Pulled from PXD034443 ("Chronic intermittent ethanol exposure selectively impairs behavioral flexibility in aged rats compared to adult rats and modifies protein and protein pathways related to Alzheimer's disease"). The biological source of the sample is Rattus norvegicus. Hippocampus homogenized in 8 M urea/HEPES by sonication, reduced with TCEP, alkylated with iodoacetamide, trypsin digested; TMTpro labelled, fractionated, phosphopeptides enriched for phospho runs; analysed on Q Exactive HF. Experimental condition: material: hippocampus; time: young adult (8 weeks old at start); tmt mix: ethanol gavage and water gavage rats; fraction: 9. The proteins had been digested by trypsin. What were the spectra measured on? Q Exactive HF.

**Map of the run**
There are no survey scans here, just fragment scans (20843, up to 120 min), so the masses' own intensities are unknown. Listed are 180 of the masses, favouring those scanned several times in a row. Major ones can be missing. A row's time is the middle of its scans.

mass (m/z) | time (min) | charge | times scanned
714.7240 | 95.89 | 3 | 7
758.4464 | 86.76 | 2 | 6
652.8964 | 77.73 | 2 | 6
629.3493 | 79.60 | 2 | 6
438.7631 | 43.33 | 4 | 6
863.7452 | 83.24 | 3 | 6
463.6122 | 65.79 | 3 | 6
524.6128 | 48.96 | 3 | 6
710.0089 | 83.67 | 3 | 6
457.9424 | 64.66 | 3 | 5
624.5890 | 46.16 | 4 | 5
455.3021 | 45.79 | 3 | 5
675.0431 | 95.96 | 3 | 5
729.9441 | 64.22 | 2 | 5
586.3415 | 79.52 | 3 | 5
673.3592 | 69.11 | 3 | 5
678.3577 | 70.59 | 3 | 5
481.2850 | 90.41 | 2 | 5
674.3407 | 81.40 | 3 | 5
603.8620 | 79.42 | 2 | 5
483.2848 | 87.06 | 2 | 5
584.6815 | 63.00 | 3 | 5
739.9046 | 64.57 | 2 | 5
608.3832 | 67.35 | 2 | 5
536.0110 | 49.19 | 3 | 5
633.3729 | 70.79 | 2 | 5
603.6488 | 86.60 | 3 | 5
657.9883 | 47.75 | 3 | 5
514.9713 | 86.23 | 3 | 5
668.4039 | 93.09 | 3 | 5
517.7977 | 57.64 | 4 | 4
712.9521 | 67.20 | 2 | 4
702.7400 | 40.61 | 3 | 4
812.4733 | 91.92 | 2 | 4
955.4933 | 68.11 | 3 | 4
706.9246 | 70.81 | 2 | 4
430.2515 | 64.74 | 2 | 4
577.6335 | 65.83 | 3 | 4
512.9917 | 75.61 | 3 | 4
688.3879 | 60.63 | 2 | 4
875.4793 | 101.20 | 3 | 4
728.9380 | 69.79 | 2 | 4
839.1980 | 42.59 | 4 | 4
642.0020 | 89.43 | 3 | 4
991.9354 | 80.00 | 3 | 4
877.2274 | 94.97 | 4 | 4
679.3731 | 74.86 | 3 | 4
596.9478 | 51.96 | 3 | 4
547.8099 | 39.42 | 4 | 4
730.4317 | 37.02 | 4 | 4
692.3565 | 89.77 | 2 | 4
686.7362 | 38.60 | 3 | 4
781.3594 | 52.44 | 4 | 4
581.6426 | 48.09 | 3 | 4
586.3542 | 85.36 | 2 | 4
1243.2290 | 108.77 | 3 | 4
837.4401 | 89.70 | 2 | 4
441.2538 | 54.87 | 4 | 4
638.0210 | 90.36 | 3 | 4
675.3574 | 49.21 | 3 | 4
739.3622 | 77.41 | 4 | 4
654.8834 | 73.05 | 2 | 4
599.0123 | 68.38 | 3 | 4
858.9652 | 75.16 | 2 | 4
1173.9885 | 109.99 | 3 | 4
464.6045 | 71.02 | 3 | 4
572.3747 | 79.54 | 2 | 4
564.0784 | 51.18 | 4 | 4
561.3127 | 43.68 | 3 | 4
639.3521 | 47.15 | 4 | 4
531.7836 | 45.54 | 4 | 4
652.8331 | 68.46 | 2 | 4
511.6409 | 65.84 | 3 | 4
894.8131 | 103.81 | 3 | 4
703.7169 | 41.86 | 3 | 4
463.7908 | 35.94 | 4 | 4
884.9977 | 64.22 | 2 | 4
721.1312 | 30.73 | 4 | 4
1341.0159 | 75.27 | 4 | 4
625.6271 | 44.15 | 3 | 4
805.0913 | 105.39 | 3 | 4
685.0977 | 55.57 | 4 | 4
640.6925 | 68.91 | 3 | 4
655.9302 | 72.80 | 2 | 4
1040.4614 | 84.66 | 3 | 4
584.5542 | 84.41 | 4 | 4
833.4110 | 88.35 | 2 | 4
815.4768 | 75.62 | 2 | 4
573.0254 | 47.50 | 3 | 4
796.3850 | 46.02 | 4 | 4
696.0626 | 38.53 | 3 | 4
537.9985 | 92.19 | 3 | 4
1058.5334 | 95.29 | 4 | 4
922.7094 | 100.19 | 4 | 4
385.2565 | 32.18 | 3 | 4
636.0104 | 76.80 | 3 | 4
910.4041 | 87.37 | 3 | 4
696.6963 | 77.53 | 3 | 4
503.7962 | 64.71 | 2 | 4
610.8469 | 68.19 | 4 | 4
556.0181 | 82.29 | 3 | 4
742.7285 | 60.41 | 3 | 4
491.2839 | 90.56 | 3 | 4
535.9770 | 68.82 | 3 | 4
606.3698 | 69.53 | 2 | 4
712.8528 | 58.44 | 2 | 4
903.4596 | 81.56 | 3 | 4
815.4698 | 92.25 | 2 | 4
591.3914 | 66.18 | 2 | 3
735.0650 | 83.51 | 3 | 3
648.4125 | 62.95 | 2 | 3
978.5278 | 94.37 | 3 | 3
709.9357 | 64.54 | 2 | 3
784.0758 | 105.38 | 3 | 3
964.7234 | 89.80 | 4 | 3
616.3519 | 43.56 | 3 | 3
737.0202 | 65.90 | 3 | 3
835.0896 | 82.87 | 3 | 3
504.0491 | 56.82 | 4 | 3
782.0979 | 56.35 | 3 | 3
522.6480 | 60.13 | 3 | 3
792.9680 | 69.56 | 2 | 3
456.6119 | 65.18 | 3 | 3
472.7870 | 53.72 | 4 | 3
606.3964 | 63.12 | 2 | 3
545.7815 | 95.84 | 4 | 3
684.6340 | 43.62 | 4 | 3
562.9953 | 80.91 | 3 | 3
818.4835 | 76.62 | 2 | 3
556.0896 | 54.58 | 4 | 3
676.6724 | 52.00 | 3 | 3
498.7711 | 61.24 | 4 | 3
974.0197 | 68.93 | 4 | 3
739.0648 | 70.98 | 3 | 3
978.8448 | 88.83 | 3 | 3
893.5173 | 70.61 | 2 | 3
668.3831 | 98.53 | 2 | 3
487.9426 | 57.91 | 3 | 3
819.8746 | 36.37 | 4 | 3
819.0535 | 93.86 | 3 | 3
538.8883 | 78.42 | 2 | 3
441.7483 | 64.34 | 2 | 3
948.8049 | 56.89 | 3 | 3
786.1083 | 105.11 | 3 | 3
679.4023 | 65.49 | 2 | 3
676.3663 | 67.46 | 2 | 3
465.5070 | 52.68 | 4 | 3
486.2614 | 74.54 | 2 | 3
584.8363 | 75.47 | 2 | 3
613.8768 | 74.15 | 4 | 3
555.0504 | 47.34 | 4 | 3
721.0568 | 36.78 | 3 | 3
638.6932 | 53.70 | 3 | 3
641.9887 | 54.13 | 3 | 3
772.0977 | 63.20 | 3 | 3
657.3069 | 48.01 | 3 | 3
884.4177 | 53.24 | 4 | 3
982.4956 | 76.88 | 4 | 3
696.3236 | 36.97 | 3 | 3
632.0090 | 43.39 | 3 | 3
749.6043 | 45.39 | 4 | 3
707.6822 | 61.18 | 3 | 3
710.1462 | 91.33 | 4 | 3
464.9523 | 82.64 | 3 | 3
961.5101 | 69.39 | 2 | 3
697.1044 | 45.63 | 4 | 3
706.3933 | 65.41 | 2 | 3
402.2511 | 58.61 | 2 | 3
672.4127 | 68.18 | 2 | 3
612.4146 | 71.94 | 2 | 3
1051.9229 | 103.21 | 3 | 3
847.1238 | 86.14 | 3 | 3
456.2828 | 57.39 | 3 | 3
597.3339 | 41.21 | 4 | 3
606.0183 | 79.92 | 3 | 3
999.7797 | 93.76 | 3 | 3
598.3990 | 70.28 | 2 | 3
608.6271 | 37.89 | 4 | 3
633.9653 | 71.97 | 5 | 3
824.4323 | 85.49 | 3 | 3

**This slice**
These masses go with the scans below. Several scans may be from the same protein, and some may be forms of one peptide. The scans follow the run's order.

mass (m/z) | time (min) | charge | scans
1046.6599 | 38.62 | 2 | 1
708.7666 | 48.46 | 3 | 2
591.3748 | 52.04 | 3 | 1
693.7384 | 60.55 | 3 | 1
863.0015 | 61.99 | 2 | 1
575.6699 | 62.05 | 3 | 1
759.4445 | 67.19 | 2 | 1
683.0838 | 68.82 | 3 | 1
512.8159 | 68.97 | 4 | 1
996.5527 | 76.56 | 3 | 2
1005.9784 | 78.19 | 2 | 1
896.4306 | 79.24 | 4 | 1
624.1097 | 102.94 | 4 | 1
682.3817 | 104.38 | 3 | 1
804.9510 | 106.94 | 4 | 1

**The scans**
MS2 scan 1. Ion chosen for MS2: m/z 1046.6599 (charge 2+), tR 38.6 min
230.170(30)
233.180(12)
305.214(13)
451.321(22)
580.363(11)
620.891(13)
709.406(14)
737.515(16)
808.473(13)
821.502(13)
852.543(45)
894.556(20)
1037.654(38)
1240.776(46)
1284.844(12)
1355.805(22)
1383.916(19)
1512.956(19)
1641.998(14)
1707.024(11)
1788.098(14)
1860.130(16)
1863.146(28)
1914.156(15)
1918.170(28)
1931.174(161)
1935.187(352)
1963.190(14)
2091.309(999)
First choice: (tmtpro)-K(tmtpro)DK(tmtpro)VEEK(tmtpro) (prob. 99%)
Peak annotations: y(5) = 1240.776 | b(2) = 852.543 | precursor-18^2+ = 1037.654 | y(6) = 1355.805 | y(1) = 451.321 | b(4) = 1383.916 | b(5) = 1512.956 | b(1) = 737.515 | b(6) = 1641.998 | y(3) = 709.406 | tag ion = 305.214 | y(5)^2+ = 620.891 | b(6)^2+ = 821.502 | y(4) = 808.473 | b(3) = 1284.844 | y(2) = 580.363

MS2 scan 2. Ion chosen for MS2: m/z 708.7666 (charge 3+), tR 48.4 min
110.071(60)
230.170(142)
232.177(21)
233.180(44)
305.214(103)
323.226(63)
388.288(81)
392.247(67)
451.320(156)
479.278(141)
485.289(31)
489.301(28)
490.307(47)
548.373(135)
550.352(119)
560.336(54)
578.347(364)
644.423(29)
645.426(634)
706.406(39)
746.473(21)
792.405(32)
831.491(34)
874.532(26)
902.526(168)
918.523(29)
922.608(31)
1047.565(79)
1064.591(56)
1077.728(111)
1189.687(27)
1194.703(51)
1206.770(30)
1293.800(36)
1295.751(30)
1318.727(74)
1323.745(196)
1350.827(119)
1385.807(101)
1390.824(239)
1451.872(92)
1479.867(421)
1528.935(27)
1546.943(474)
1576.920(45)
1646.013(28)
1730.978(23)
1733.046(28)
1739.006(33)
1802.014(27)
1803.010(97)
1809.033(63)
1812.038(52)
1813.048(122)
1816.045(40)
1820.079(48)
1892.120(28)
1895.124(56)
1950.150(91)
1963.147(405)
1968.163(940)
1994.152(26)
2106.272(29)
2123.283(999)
First choice: (tmtpro)-SSVPVGSEK(tmtpro)PPK(tmtpro) (prob. 99%)
Peak annotations: y(3) = 645.426 | y(9) = 1546.943 | b(9) = 1479.867 | b(3) = 578.347 | int(PVGSEK(tmtpro)) = 902.526 | y(1) = 451.320 | b(2) = 479.278 | y(2) = 548.373 | y(7) = 1350.827 | a(3) = 550.352 | y(4) = 1077.728 | tag ion = 305.214 | a(9) = 1451.872 | b(8) = 1047.565 | b(1) = 392.247 | b(3)-18 = 560.336 | b(10) = 1576.920 | int(GSEK(tmtpro)) = 706.406 | y(6) = 1293.800 | b(6) = 831.491 | y(5) = 1206.770 | b(7) = 918.523 | y(11) = 1733.046 | y(10) = 1646.013 | y(9)-18 = 1528.935

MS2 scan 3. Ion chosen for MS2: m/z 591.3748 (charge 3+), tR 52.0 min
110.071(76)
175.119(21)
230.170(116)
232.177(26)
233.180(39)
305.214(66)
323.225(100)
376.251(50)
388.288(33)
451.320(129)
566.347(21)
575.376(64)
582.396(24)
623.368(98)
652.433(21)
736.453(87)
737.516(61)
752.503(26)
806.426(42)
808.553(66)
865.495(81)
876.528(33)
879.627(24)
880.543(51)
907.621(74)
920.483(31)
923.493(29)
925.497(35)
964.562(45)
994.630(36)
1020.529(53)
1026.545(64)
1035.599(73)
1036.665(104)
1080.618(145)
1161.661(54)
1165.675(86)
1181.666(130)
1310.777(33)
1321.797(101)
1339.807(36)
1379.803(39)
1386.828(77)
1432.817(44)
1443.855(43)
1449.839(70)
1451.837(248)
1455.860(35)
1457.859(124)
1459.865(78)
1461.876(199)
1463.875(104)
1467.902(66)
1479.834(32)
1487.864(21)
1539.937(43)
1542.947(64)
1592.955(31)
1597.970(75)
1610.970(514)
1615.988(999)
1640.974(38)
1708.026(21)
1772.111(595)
First choice: (tmtpro)-K(tmtpro)AVELGDK(tmtpro) (prob. 99%)
Peak annotations: precursor = 1772.111 | y(1) = 451.320 | b(4) = 1036.665 | b(7) = 1321.797 | y(3) = 623.368 | y(4) = 736.453 | y(5) = 865.495 | b(3) = 907.621 | y(7) = 1035.599 | tag ion = 305.214 | b(2) = 808.553 | b(5)^2+ = 575.376 | b(1) = 737.516 | y(6) = 964.562 | a(3) = 879.627 | y(2) = 566.347

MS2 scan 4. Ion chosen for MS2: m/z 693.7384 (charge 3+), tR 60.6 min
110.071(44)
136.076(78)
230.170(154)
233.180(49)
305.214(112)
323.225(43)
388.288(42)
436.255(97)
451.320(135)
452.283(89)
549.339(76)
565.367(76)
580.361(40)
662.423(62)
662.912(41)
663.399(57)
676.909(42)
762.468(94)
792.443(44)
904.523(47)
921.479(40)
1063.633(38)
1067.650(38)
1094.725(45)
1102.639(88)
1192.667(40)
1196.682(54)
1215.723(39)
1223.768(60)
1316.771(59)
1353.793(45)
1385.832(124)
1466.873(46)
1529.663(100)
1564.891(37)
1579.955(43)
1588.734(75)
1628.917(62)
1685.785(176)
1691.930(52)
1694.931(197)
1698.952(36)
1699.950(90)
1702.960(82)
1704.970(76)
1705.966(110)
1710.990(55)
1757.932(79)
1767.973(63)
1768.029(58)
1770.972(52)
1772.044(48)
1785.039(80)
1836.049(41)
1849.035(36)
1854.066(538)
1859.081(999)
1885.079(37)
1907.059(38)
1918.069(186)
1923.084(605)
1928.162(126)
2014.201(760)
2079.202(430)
First choice: (tmtpro)-MILK(tmtpro)EEM(ox)EK(tmtpro) (prob. 90%)
Peak annotations: precursor = 2079.202 | y(1) = 451.320 | tag ion = 305.214 | b(1) = 436.255 | b(2) = 549.339 | b(3) = 662.423 | b(5) = 1223.768 | y(3)-64 = 663.399 | y(7)-64 = 1466.873 | y(6)-64 = 1353.793 | b(4) = 1094.725 | y(4)-64 = 792.443 | y(8)-64 = 1579.955 | b(6)^2+ = 676.909 | y(5)-64 = 921.479 | y(2) = 580.361 | b(8)-64 = 1564.891

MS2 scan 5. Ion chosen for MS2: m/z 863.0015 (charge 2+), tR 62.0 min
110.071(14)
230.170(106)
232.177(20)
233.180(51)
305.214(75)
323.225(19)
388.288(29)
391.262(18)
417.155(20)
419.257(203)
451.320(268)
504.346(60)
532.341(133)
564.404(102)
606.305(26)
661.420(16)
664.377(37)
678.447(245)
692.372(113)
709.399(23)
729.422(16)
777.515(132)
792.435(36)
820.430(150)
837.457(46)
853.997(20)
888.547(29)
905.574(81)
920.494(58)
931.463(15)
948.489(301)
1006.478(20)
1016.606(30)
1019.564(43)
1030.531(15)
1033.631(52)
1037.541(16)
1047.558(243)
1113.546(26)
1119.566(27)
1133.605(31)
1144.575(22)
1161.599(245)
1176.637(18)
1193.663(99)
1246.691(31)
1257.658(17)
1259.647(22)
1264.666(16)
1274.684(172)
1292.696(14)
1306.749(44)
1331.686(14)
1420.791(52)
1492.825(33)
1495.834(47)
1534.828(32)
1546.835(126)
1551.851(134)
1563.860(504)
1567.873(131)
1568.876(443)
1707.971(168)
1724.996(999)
First choice: (tmtpro)-NIC(cam)QQVNIK(tmtpro) (prob. 99%)
Peak annotations: precursor = 1724.996 | b(5) = 948.489 | y(1) = 451.320 | y(3) = 678.447 | b(7) = 1161.599 | b(6) = 1047.558 | b(1) = 419.257 | b(8) = 1274.684 | b(4) = 820.430 | b(2) = 532.341 | y(4) = 777.515 | b(3) = 692.372 | y(2) = 564.404 | y(7) = 1193.663 | y(5) = 905.574 | tag ion = 305.214 | a(2) = 504.346 | a(5) = 920.494 | y(6) = 1033.631 | y(8) = 1306.749 | a(6) = 1019.564 | a(3) = 664.377 | a(4) = 792.435 | a(8) = 1246.691 | a(7) = 1133.605 | y(6)-17 = 1016.606 | y(5)-17 = 888.547 | b(7)-17 = 1144.575 | precursor-18^2+ = 853.997 | int(C(cam)QQ) = 417.155 | a(1) = 391.262 | y(7)-17 = 1176.637 | b(8)-17 = 1257.658 | y(3)-17 = 661.420 | b(6)-17 = 1030.531 | b(5)-17 = 931.463

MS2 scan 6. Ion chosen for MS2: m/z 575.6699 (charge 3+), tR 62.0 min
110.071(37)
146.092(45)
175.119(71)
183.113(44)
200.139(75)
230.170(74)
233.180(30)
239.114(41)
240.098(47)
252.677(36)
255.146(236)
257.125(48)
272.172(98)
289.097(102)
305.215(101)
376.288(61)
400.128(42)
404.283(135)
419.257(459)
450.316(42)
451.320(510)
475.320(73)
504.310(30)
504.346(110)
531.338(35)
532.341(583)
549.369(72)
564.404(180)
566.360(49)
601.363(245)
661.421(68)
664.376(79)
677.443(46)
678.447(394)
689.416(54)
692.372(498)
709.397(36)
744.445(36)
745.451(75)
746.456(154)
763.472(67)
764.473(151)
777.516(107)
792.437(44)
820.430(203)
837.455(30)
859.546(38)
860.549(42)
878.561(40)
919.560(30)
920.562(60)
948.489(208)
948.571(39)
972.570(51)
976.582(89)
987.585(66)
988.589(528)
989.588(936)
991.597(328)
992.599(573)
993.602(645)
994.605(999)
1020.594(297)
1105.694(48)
Same neutral mass as scan 5, at another charge and at about the same time. The peaks in common include that scan's b(2), b(3), b(4), b(5), y(1), y(2), y(3) and y(4).
First choice: (tmtpro)-NIC(cam)QQVNIK(tmtpro) (prob. 99%)
Peak annotations: b(2) = 532.341 | y(1) = 451.320 | b(3) = 692.372 | b(1) = 419.257 | y(3) = 678.447 | b(5) = 948.489 | b(4) = 820.430 | y(2) = 564.404 | a(2) = 504.346 | y(4) = 777.516 | tag ion = 305.215 | a(3) = 664.376 | y(3)-17 = 661.421 | a(4) = 792.437

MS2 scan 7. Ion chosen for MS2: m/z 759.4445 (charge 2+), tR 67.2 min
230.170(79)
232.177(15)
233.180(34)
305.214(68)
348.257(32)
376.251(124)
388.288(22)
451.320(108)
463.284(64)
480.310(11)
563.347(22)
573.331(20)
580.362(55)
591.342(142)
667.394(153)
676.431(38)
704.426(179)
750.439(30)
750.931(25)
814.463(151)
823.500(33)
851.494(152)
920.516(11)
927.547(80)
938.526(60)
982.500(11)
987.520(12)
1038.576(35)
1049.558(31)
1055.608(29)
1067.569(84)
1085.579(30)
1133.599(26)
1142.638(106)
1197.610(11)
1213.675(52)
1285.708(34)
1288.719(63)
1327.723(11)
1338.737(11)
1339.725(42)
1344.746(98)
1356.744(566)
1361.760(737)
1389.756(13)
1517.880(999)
First choice: (tmtpro)-ASQLFSEK(tmtpro) (prob. 99%)
Peak annotations: precursor = 1517.880 | b(4) = 704.426 | y(3) = 667.394 | b(5) = 851.494 | y(4) = 814.463 | b(3) = 591.342 | b(1) = 376.251 | y(1) = 451.320 | y(7) = 1142.638 | b(7) = 1067.569 | y(5) = 927.547 | tag ion = 305.214 | b(2) = 463.284 | b(6) = 938.526 | y(2) = 580.362 | a(4) = 676.431 | y(6)-17 = 1038.576 | a(5) = 823.500 | a(1) = 348.257 | b(7)-18 = 1049.558 | precursor-18^2+ = 750.439 | y(6) = 1055.608 | precursor-17^2+ = 750.931 | a(3) = 563.347 | b(3)-18 = 573.331 | b(6)-18 = 920.516

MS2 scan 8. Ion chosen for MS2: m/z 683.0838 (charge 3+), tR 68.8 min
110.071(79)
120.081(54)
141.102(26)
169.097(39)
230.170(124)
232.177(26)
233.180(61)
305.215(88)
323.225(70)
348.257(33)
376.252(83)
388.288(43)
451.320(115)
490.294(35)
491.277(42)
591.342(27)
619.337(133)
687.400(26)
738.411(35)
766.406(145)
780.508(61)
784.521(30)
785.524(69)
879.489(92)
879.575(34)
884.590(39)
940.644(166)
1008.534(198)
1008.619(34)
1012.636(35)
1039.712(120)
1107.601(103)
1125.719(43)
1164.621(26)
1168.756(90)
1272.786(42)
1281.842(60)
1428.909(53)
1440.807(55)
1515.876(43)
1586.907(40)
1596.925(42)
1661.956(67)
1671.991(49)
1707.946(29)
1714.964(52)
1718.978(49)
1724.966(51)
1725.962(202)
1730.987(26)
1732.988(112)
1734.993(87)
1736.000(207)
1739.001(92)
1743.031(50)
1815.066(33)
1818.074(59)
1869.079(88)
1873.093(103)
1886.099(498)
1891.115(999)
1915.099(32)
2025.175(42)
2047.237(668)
First choice: (tmtpro)-ANEFLEVGK(tmtpro)K(tmtpro) (prob. 99%)
Peak annotations: precursor = 2047.237 | b(6) = 1008.534 | y(3) = 940.644 | b(4) = 766.406 | b(3) = 619.337 | y(4) = 1039.712 | y(1) = 451.320 | b(7) = 1107.601 | b(5) = 879.489 | y(5) = 1168.756 | tag ion = 305.215 | b(1) = 376.252 | y(6) = 1281.842 | imm. F = 120.081 | y(7) = 1428.909 | y(9) = 1671.991 | b(9) = 1596.925 | b(2) = 490.294 | a(4) = 738.411 | a(1) = 348.257 | a(3) = 591.342 | b(8) = 1164.621

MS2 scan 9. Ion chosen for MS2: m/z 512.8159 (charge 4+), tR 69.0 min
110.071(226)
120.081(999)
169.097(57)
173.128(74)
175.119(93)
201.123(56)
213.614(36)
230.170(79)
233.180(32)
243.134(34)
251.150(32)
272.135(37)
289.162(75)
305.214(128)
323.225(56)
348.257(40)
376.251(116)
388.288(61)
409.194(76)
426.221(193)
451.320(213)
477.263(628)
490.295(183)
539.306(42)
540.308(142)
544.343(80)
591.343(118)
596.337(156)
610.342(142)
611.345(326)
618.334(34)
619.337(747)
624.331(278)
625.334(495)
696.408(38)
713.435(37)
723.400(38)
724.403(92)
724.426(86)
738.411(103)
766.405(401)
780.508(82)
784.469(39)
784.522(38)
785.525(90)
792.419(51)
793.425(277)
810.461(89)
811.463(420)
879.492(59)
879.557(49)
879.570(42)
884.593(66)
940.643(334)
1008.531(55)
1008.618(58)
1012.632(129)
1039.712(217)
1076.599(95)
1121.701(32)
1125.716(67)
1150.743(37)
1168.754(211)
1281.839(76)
First choice: (tmtpro)-ANEFLEVGK(tmtpro)K(tmtpro) with an M+1 precursor (prob. 99%)
Peak annotations: imm. F = 120.081 | b(3) = 619.337 | b(4) = 766.405 | y(3) = 940.643 | y(4) = 1039.712 | y(1) = 451.320 | y(5) = 1168.754 | b(2) = 490.295 | tag ion = 305.214 | a(3) = 591.343 | b(1) = 376.251 | a(4) = 738.411 | y(6) = 1281.839 | b(5) = 879.492 | b(6) = 1008.531 | a(1) = 348.257 | y(5)-18 = 1150.743 | int(LE) = 243.134

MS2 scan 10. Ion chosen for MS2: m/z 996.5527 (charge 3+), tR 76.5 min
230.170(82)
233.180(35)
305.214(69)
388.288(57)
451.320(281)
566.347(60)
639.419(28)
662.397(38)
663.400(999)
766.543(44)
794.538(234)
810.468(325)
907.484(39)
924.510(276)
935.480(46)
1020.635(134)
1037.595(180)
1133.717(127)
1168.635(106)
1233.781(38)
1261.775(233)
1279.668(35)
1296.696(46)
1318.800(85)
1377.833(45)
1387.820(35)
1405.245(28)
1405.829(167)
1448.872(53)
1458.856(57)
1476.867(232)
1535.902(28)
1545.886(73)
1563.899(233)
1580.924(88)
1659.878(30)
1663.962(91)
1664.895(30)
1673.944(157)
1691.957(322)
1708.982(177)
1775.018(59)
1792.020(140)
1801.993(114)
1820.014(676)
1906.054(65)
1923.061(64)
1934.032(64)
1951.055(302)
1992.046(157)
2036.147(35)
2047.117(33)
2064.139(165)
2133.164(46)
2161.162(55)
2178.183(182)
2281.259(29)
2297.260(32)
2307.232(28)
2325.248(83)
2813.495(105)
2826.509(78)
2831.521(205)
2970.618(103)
First choice: (tmtpro)-GK(tmtpro)PELQGSASQQMLNFPDK(tmtpro) (prob. 99%)
Peak annotations: y(3) = 663.400 | b(12) = 1820.014 | y(4) = 810.468 | b(11) = 1691.957 | b(13) = 1951.055 | y(1) = 451.320 | y(5) = 924.510 | b(2) = 794.538 | b(10) = 1563.899 | b(6) = 1261.775 | b(9) = 1476.867 | b(15) = 2178.183 | y(6) = 1037.595 | b(8) = 1405.829 | b(14) = 2064.139 | b(11)-18 = 1673.944 | a(12) = 1792.020 | b(4) = 1020.635 | b(5) = 1133.717 | b(12)-18 = 1801.993 | y(7) = 1168.635 | a(11) = 1663.962 | b(7) = 1318.800 | b(16) = 2325.248 | b(10)-18 = 1545.886 | tag ion = 305.214 | b(13)-17 = 1934.032 | a(13) = 1923.061 | y(2) = 566.347 | b(9)-18 = 1458.856 | b(15)-17 = 2161.162 | a(9) = 1448.872 | y(8) = 1296.696 | a(8) = 1377.833 | a(2) = 766.543 | y(5)-17 = 907.484 | a(6) = 1233.781 | y(8)-17 = 1279.668 | b(8)-18 = 1387.820 | a(14) = 2036.147 | b(14)-17 = 2047.117 | a(16) = 2297.260 | a(10) = 1535.902 | b(16)-18 = 2307.232

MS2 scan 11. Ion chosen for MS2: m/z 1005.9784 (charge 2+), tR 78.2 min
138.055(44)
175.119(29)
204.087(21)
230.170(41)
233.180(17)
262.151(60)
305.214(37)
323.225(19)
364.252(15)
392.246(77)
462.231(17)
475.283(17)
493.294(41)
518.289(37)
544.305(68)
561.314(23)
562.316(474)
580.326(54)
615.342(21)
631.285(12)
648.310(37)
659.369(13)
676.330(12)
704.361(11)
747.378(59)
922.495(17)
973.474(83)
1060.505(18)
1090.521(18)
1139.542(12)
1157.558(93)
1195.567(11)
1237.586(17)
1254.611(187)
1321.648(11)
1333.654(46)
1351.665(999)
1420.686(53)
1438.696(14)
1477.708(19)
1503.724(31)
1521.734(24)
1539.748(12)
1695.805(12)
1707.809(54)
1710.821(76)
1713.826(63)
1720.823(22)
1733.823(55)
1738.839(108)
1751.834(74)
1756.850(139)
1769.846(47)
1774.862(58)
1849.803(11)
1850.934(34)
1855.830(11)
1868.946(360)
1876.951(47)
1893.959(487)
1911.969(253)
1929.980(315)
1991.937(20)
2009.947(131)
First choice: (tmtpro)-STS(ph)PPPSPEVWAESR (prob. 99%)
Peak annotations: y(12) = 1351.665 | b(3)-98 = 562.316 | y(11) = 1254.611 | y(10) = 1157.558 | y(8) = 973.474 | b(1) = 392.246 | y(2) = 262.151 | y(6) = 747.378 | y(13)-98 = 1420.686 | y(12)-18 = 1333.654 | b(2) = 493.294 | y(5) = 648.310 | tag ion = 305.214 | y(1) = 175.119 | y(14)-98 = 1521.734 | y(9) = 1060.505 | y(11)-17 = 1237.586 | y(4) = 462.231 | b(2)-18 = 475.283 | a(1) = 364.252 | b(4)-98 = 659.369 | y(5)-17 = 631.285 | y(12)^2+ = 676.330 | y(10)-18 = 1139.542

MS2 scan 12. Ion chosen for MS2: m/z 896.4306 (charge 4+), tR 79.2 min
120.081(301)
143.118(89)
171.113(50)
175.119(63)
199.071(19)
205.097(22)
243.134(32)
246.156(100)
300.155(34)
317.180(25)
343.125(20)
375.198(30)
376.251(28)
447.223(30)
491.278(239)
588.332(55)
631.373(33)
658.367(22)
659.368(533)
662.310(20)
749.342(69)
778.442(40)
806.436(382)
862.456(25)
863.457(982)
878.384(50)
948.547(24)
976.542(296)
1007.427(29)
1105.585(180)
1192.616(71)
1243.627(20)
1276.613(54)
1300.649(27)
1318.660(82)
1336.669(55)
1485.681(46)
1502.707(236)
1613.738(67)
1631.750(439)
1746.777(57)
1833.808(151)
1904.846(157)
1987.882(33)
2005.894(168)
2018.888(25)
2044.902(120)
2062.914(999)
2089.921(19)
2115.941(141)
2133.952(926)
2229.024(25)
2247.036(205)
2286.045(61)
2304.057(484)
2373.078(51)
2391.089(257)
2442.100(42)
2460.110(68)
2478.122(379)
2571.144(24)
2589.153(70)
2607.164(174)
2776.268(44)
First choice: (tmtpro)-ADPAFGLESSGIAGTASDEPERIEESGTEEAR (prob. 99%)
Peak annotations: y(19) = 2062.914 | b(6) = 863.457 | y(20) = 2133.952 | b(4) = 659.368 | y(22) = 2304.057 | y(14) = 1631.750 | b(5) = 806.436 | y(24) = 2478.122 | imm. F = 120.081 | b(7) = 976.542 | y(23) = 2391.089 | b(2) = 491.278 | y(13) = 1502.707 | y(21) = 2247.036 | b(8) = 1105.585 | y(25) = 2607.164 | y(18) = 2005.894 | y(17) = 1904.846 | y(16) = 1833.808 | y(20)-18 = 2115.941 | y(19)-18 = 2044.902 | y(2) = 246.156 | int(GL-28) = 143.118 | b(11)-18 = 1318.660 | b(9) = 1192.616 | y(25)-18 = 2589.153 | y(7) = 749.342 | y(24)-18 = 2460.110 | y(14)-18 = 1613.738 | y(1) = 175.119 | y(22)-18 = 2286.045 | y(15) = 1746.777 | b(3) = 588.332 | b(11) = 1336.669 | y(11) = 1276.613 | y(23)-18 = 2373.078 | y(8) = 878.384 | int(GL) = 171.113 | y(13)-17 = 1485.681 | a(5) = 778.442 | int(GLE) = 300.155 | a(4) = 631.373 | y(18)-18 = 1987.882 | int(LE) = 243.134 | y(3) = 375.198 | int(FGLE) = 447.223 | y(9) = 1007.427 | b(1) = 376.251 | y(21)-18 = 2229.024 | a(7) = 948.547 | int(FG) = 205.097 | y(6) = 662.310

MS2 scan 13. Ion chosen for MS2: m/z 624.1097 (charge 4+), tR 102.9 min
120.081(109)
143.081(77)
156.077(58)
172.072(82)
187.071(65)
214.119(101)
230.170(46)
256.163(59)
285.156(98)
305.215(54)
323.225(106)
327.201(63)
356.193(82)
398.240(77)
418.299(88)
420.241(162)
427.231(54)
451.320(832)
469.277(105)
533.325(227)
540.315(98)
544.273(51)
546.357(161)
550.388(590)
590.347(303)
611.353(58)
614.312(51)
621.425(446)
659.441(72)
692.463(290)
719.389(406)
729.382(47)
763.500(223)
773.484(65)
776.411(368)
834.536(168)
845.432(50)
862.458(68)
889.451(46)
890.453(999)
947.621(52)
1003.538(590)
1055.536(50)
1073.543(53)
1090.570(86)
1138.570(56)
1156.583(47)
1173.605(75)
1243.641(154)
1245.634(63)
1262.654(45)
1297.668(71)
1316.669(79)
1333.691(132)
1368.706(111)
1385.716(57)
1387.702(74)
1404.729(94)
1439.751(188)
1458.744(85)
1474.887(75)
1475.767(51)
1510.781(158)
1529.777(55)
First choice: (tmtpro)-DIGEGNLSTAAAAALAAAAVK(tmtpro) (prob. 99%)
Peak annotations: b(6) = 890.453 | y(1) = 451.320 | b(7) = 1003.538 | y(2) = 550.388 | y(3) = 621.425 | b(4) = 719.389 | b(5) = 776.411 | b(3) = 590.347 | y(4) = 692.463 | b(2) = 533.325 | y(5) = 763.500 | y(6) = 834.536 | b(1) = 420.241 | b(11) = 1333.691 | int(AAA) = 214.119 | int(GNL) = 285.156 | b(12) = 1404.729 | b(8) = 1090.570 | b(13)-17 = 1458.744 | int(GN) = 172.072 | b(11)-17 = 1316.669 | int(AA) = 143.081 | b(9)-18 = 1173.605 | b(12)-17 = 1387.702 | a(6) = 862.458 | int(GE) = 187.071 | int(AAAL) = 327.201 | b(10)-17 = 1245.634 | b(14)-17 = 1529.777 | tag ion = 305.215 | b(8)-17 = 1073.543 | y(7) = 947.621 | b(13) = 1475.767 | b(10) = 1262.654

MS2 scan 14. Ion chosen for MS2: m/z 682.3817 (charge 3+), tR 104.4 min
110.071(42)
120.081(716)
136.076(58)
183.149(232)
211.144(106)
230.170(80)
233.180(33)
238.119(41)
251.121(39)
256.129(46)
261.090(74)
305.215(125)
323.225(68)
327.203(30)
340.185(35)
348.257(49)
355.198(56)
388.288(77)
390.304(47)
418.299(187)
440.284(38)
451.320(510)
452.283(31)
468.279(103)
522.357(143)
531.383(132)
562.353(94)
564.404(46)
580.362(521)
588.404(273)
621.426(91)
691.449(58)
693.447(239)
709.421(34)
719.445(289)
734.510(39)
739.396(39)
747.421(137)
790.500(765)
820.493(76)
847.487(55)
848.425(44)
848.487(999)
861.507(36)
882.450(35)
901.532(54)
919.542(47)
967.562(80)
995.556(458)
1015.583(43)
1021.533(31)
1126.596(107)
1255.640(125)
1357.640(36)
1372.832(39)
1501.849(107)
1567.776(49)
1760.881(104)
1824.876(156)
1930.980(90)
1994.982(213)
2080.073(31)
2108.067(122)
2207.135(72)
First choice: (tmtpro)-ILGMEFMEPLEK(tmtpro) (prob. 99%)
Peak annotations: b(5) = 848.487 | y(4) = 790.500 | imm. F = 120.081 | y(2) = 580.362 | y(1) = 451.320 | b(6) = 995.556 | b(4) = 719.445 | b(3) = 588.404 | y(3) = 693.447 | int(PL-28) = 183.149 | b(1) = 418.299 | b(2) = 531.383 | tag ion = 305.215 | b(8) = 1255.640 | b(7) = 1126.596 | int(PL) = 211.144 | y(2)-18 = 562.353 | a(6) = 967.562 | a(5) = 820.493 | int(ME) = 261.090 | a(4) = 691.449 | y(5)-18 = 901.532 | a(1) = 390.304 | y(5) = 919.542 | int(EPL) = 340.185

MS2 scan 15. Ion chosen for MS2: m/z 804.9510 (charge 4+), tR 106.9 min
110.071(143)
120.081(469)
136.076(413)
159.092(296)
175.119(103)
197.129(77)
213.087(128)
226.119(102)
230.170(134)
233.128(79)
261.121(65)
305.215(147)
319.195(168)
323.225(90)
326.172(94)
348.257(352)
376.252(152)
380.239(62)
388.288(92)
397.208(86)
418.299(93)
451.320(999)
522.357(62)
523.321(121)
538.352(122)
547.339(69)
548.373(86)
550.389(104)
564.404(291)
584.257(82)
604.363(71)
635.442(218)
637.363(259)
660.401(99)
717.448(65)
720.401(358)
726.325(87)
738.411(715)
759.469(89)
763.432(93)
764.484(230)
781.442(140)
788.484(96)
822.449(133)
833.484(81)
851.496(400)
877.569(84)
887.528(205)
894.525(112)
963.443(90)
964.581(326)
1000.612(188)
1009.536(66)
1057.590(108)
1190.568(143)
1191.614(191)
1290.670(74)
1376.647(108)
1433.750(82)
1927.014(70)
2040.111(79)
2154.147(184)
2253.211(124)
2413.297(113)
First choice: (tmtpro)-AFNTLLPDLEEIEHLNWLEALK(tmtpro) (prob. 99%)
Peak annotations: y(1) = 451.320 | b(4) = 738.411 | imm. F = 120.081 | b(5) = 851.496 | b(4)-18 = 720.401 | a(1) = 348.257 | b(6) = 964.581 | imm. W = 159.092 | y(2) = 564.404 | b(3) = 637.363 | y(4) = 764.484 | y(3) = 635.442 | b(16) = 2154.147 | b(1) = 376.252 | tag ion = 305.215 | imm. H = 110.071 | int(PD) = 213.087 | y(16) = 2253.211 | b(2) = 523.321 | int(LPD) = 326.172 | y(5) = 877.569 | int(PDLEE) = 584.257 | b(5)-18 = 833.484 | b(15) = 2040.111 | b(14) = 1927.014

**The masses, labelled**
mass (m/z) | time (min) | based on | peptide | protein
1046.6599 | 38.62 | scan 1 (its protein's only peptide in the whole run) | (tmtpro)-K(tmtpro)DK(tmtpro)VEEK(tmtpro) | Ptms (rests on one peptide)
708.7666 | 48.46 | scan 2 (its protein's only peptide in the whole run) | (tmtpro)-SSVPVGSEK(tmtpro)PPK(tmtpro) | Kalrn (rests on one peptide)
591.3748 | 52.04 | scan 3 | (tmtpro)-K(tmtpro)AVELGDK(tmtpro) | a variant or close relative of Usp7
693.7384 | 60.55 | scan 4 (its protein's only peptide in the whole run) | (tmtpro)-MILK(tmtpro)EEM(ox)EK(tmtpro) | Dmtn (rests on one peptide)
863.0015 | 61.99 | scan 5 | (tmtpro)-NIC(cam)QQVNIK(tmtpro) | Eif3a
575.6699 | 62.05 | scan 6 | (tmtpro)-NIC(cam)QQVNIK(tmtpro) | Eif3a
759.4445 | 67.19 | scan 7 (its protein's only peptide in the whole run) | (tmtpro)-ASQLFSEK(tmtpro) | Sh3gl3 (rests on one peptide)
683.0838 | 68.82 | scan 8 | (tmtpro)-ANEFLEVGK(tmtpro)K(tmtpro) | Eif3a
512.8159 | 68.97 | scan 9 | (tmtpro)-ANEFLEVGK(tmtpro)K(tmtpro) with an M+1 precursor | Eif3a
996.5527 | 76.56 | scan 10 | (tmtpro)-GK(tmtpro)PELQGSASQQMLNFPDK(tmtpro) | Smarcc2
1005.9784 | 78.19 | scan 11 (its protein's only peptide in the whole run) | (tmtpro)-STS(ph)PPPSPEVWAESR | Dmtn (rests on one peptide)
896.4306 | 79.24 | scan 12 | (tmtpro)-ADPAFGLESSGIAGTASDEPERIEESGTEEAR | Smarcc2
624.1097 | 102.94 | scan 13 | (tmtpro)-DIGEGNLSTAAAAALAAAAVK(tmtpro) | Smarcc2
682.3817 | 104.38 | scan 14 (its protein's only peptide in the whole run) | (tmtpro)-ILGMEFMEPLEK(tmtpro) | Tmem67 (rests on one peptide)
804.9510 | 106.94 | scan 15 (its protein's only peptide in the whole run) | (tmtpro)-AFNTLLPDLEEIEHLNWLEALK(tmtpro) | Arhgap5 (rests on one peptide)

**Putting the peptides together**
- Scans 4 and 11: 2 peptides of Dematin actin binding protein (Dmtn, A0A8I6AT61). These scans cover residues 90-104 and 251-259 of its 405 residues.
- Scans 5, 6, 8 and 9: 2 peptides of Eukaryotic translation initiation factor 3 subunit A (Eif3a, Q1JU68). These scans cover residues 15-24 and 76-84 of its 1354 residues.
- Scans 10, 12 and 13: 3 peptides of SWI/SNF related, matrix associated, actin dependent regulator of chromatin, subfamily c, member 2 (Smarcc2, D4A510). These scans cover residues 577-595, 760-791 and 883-903 of its 1247 residues.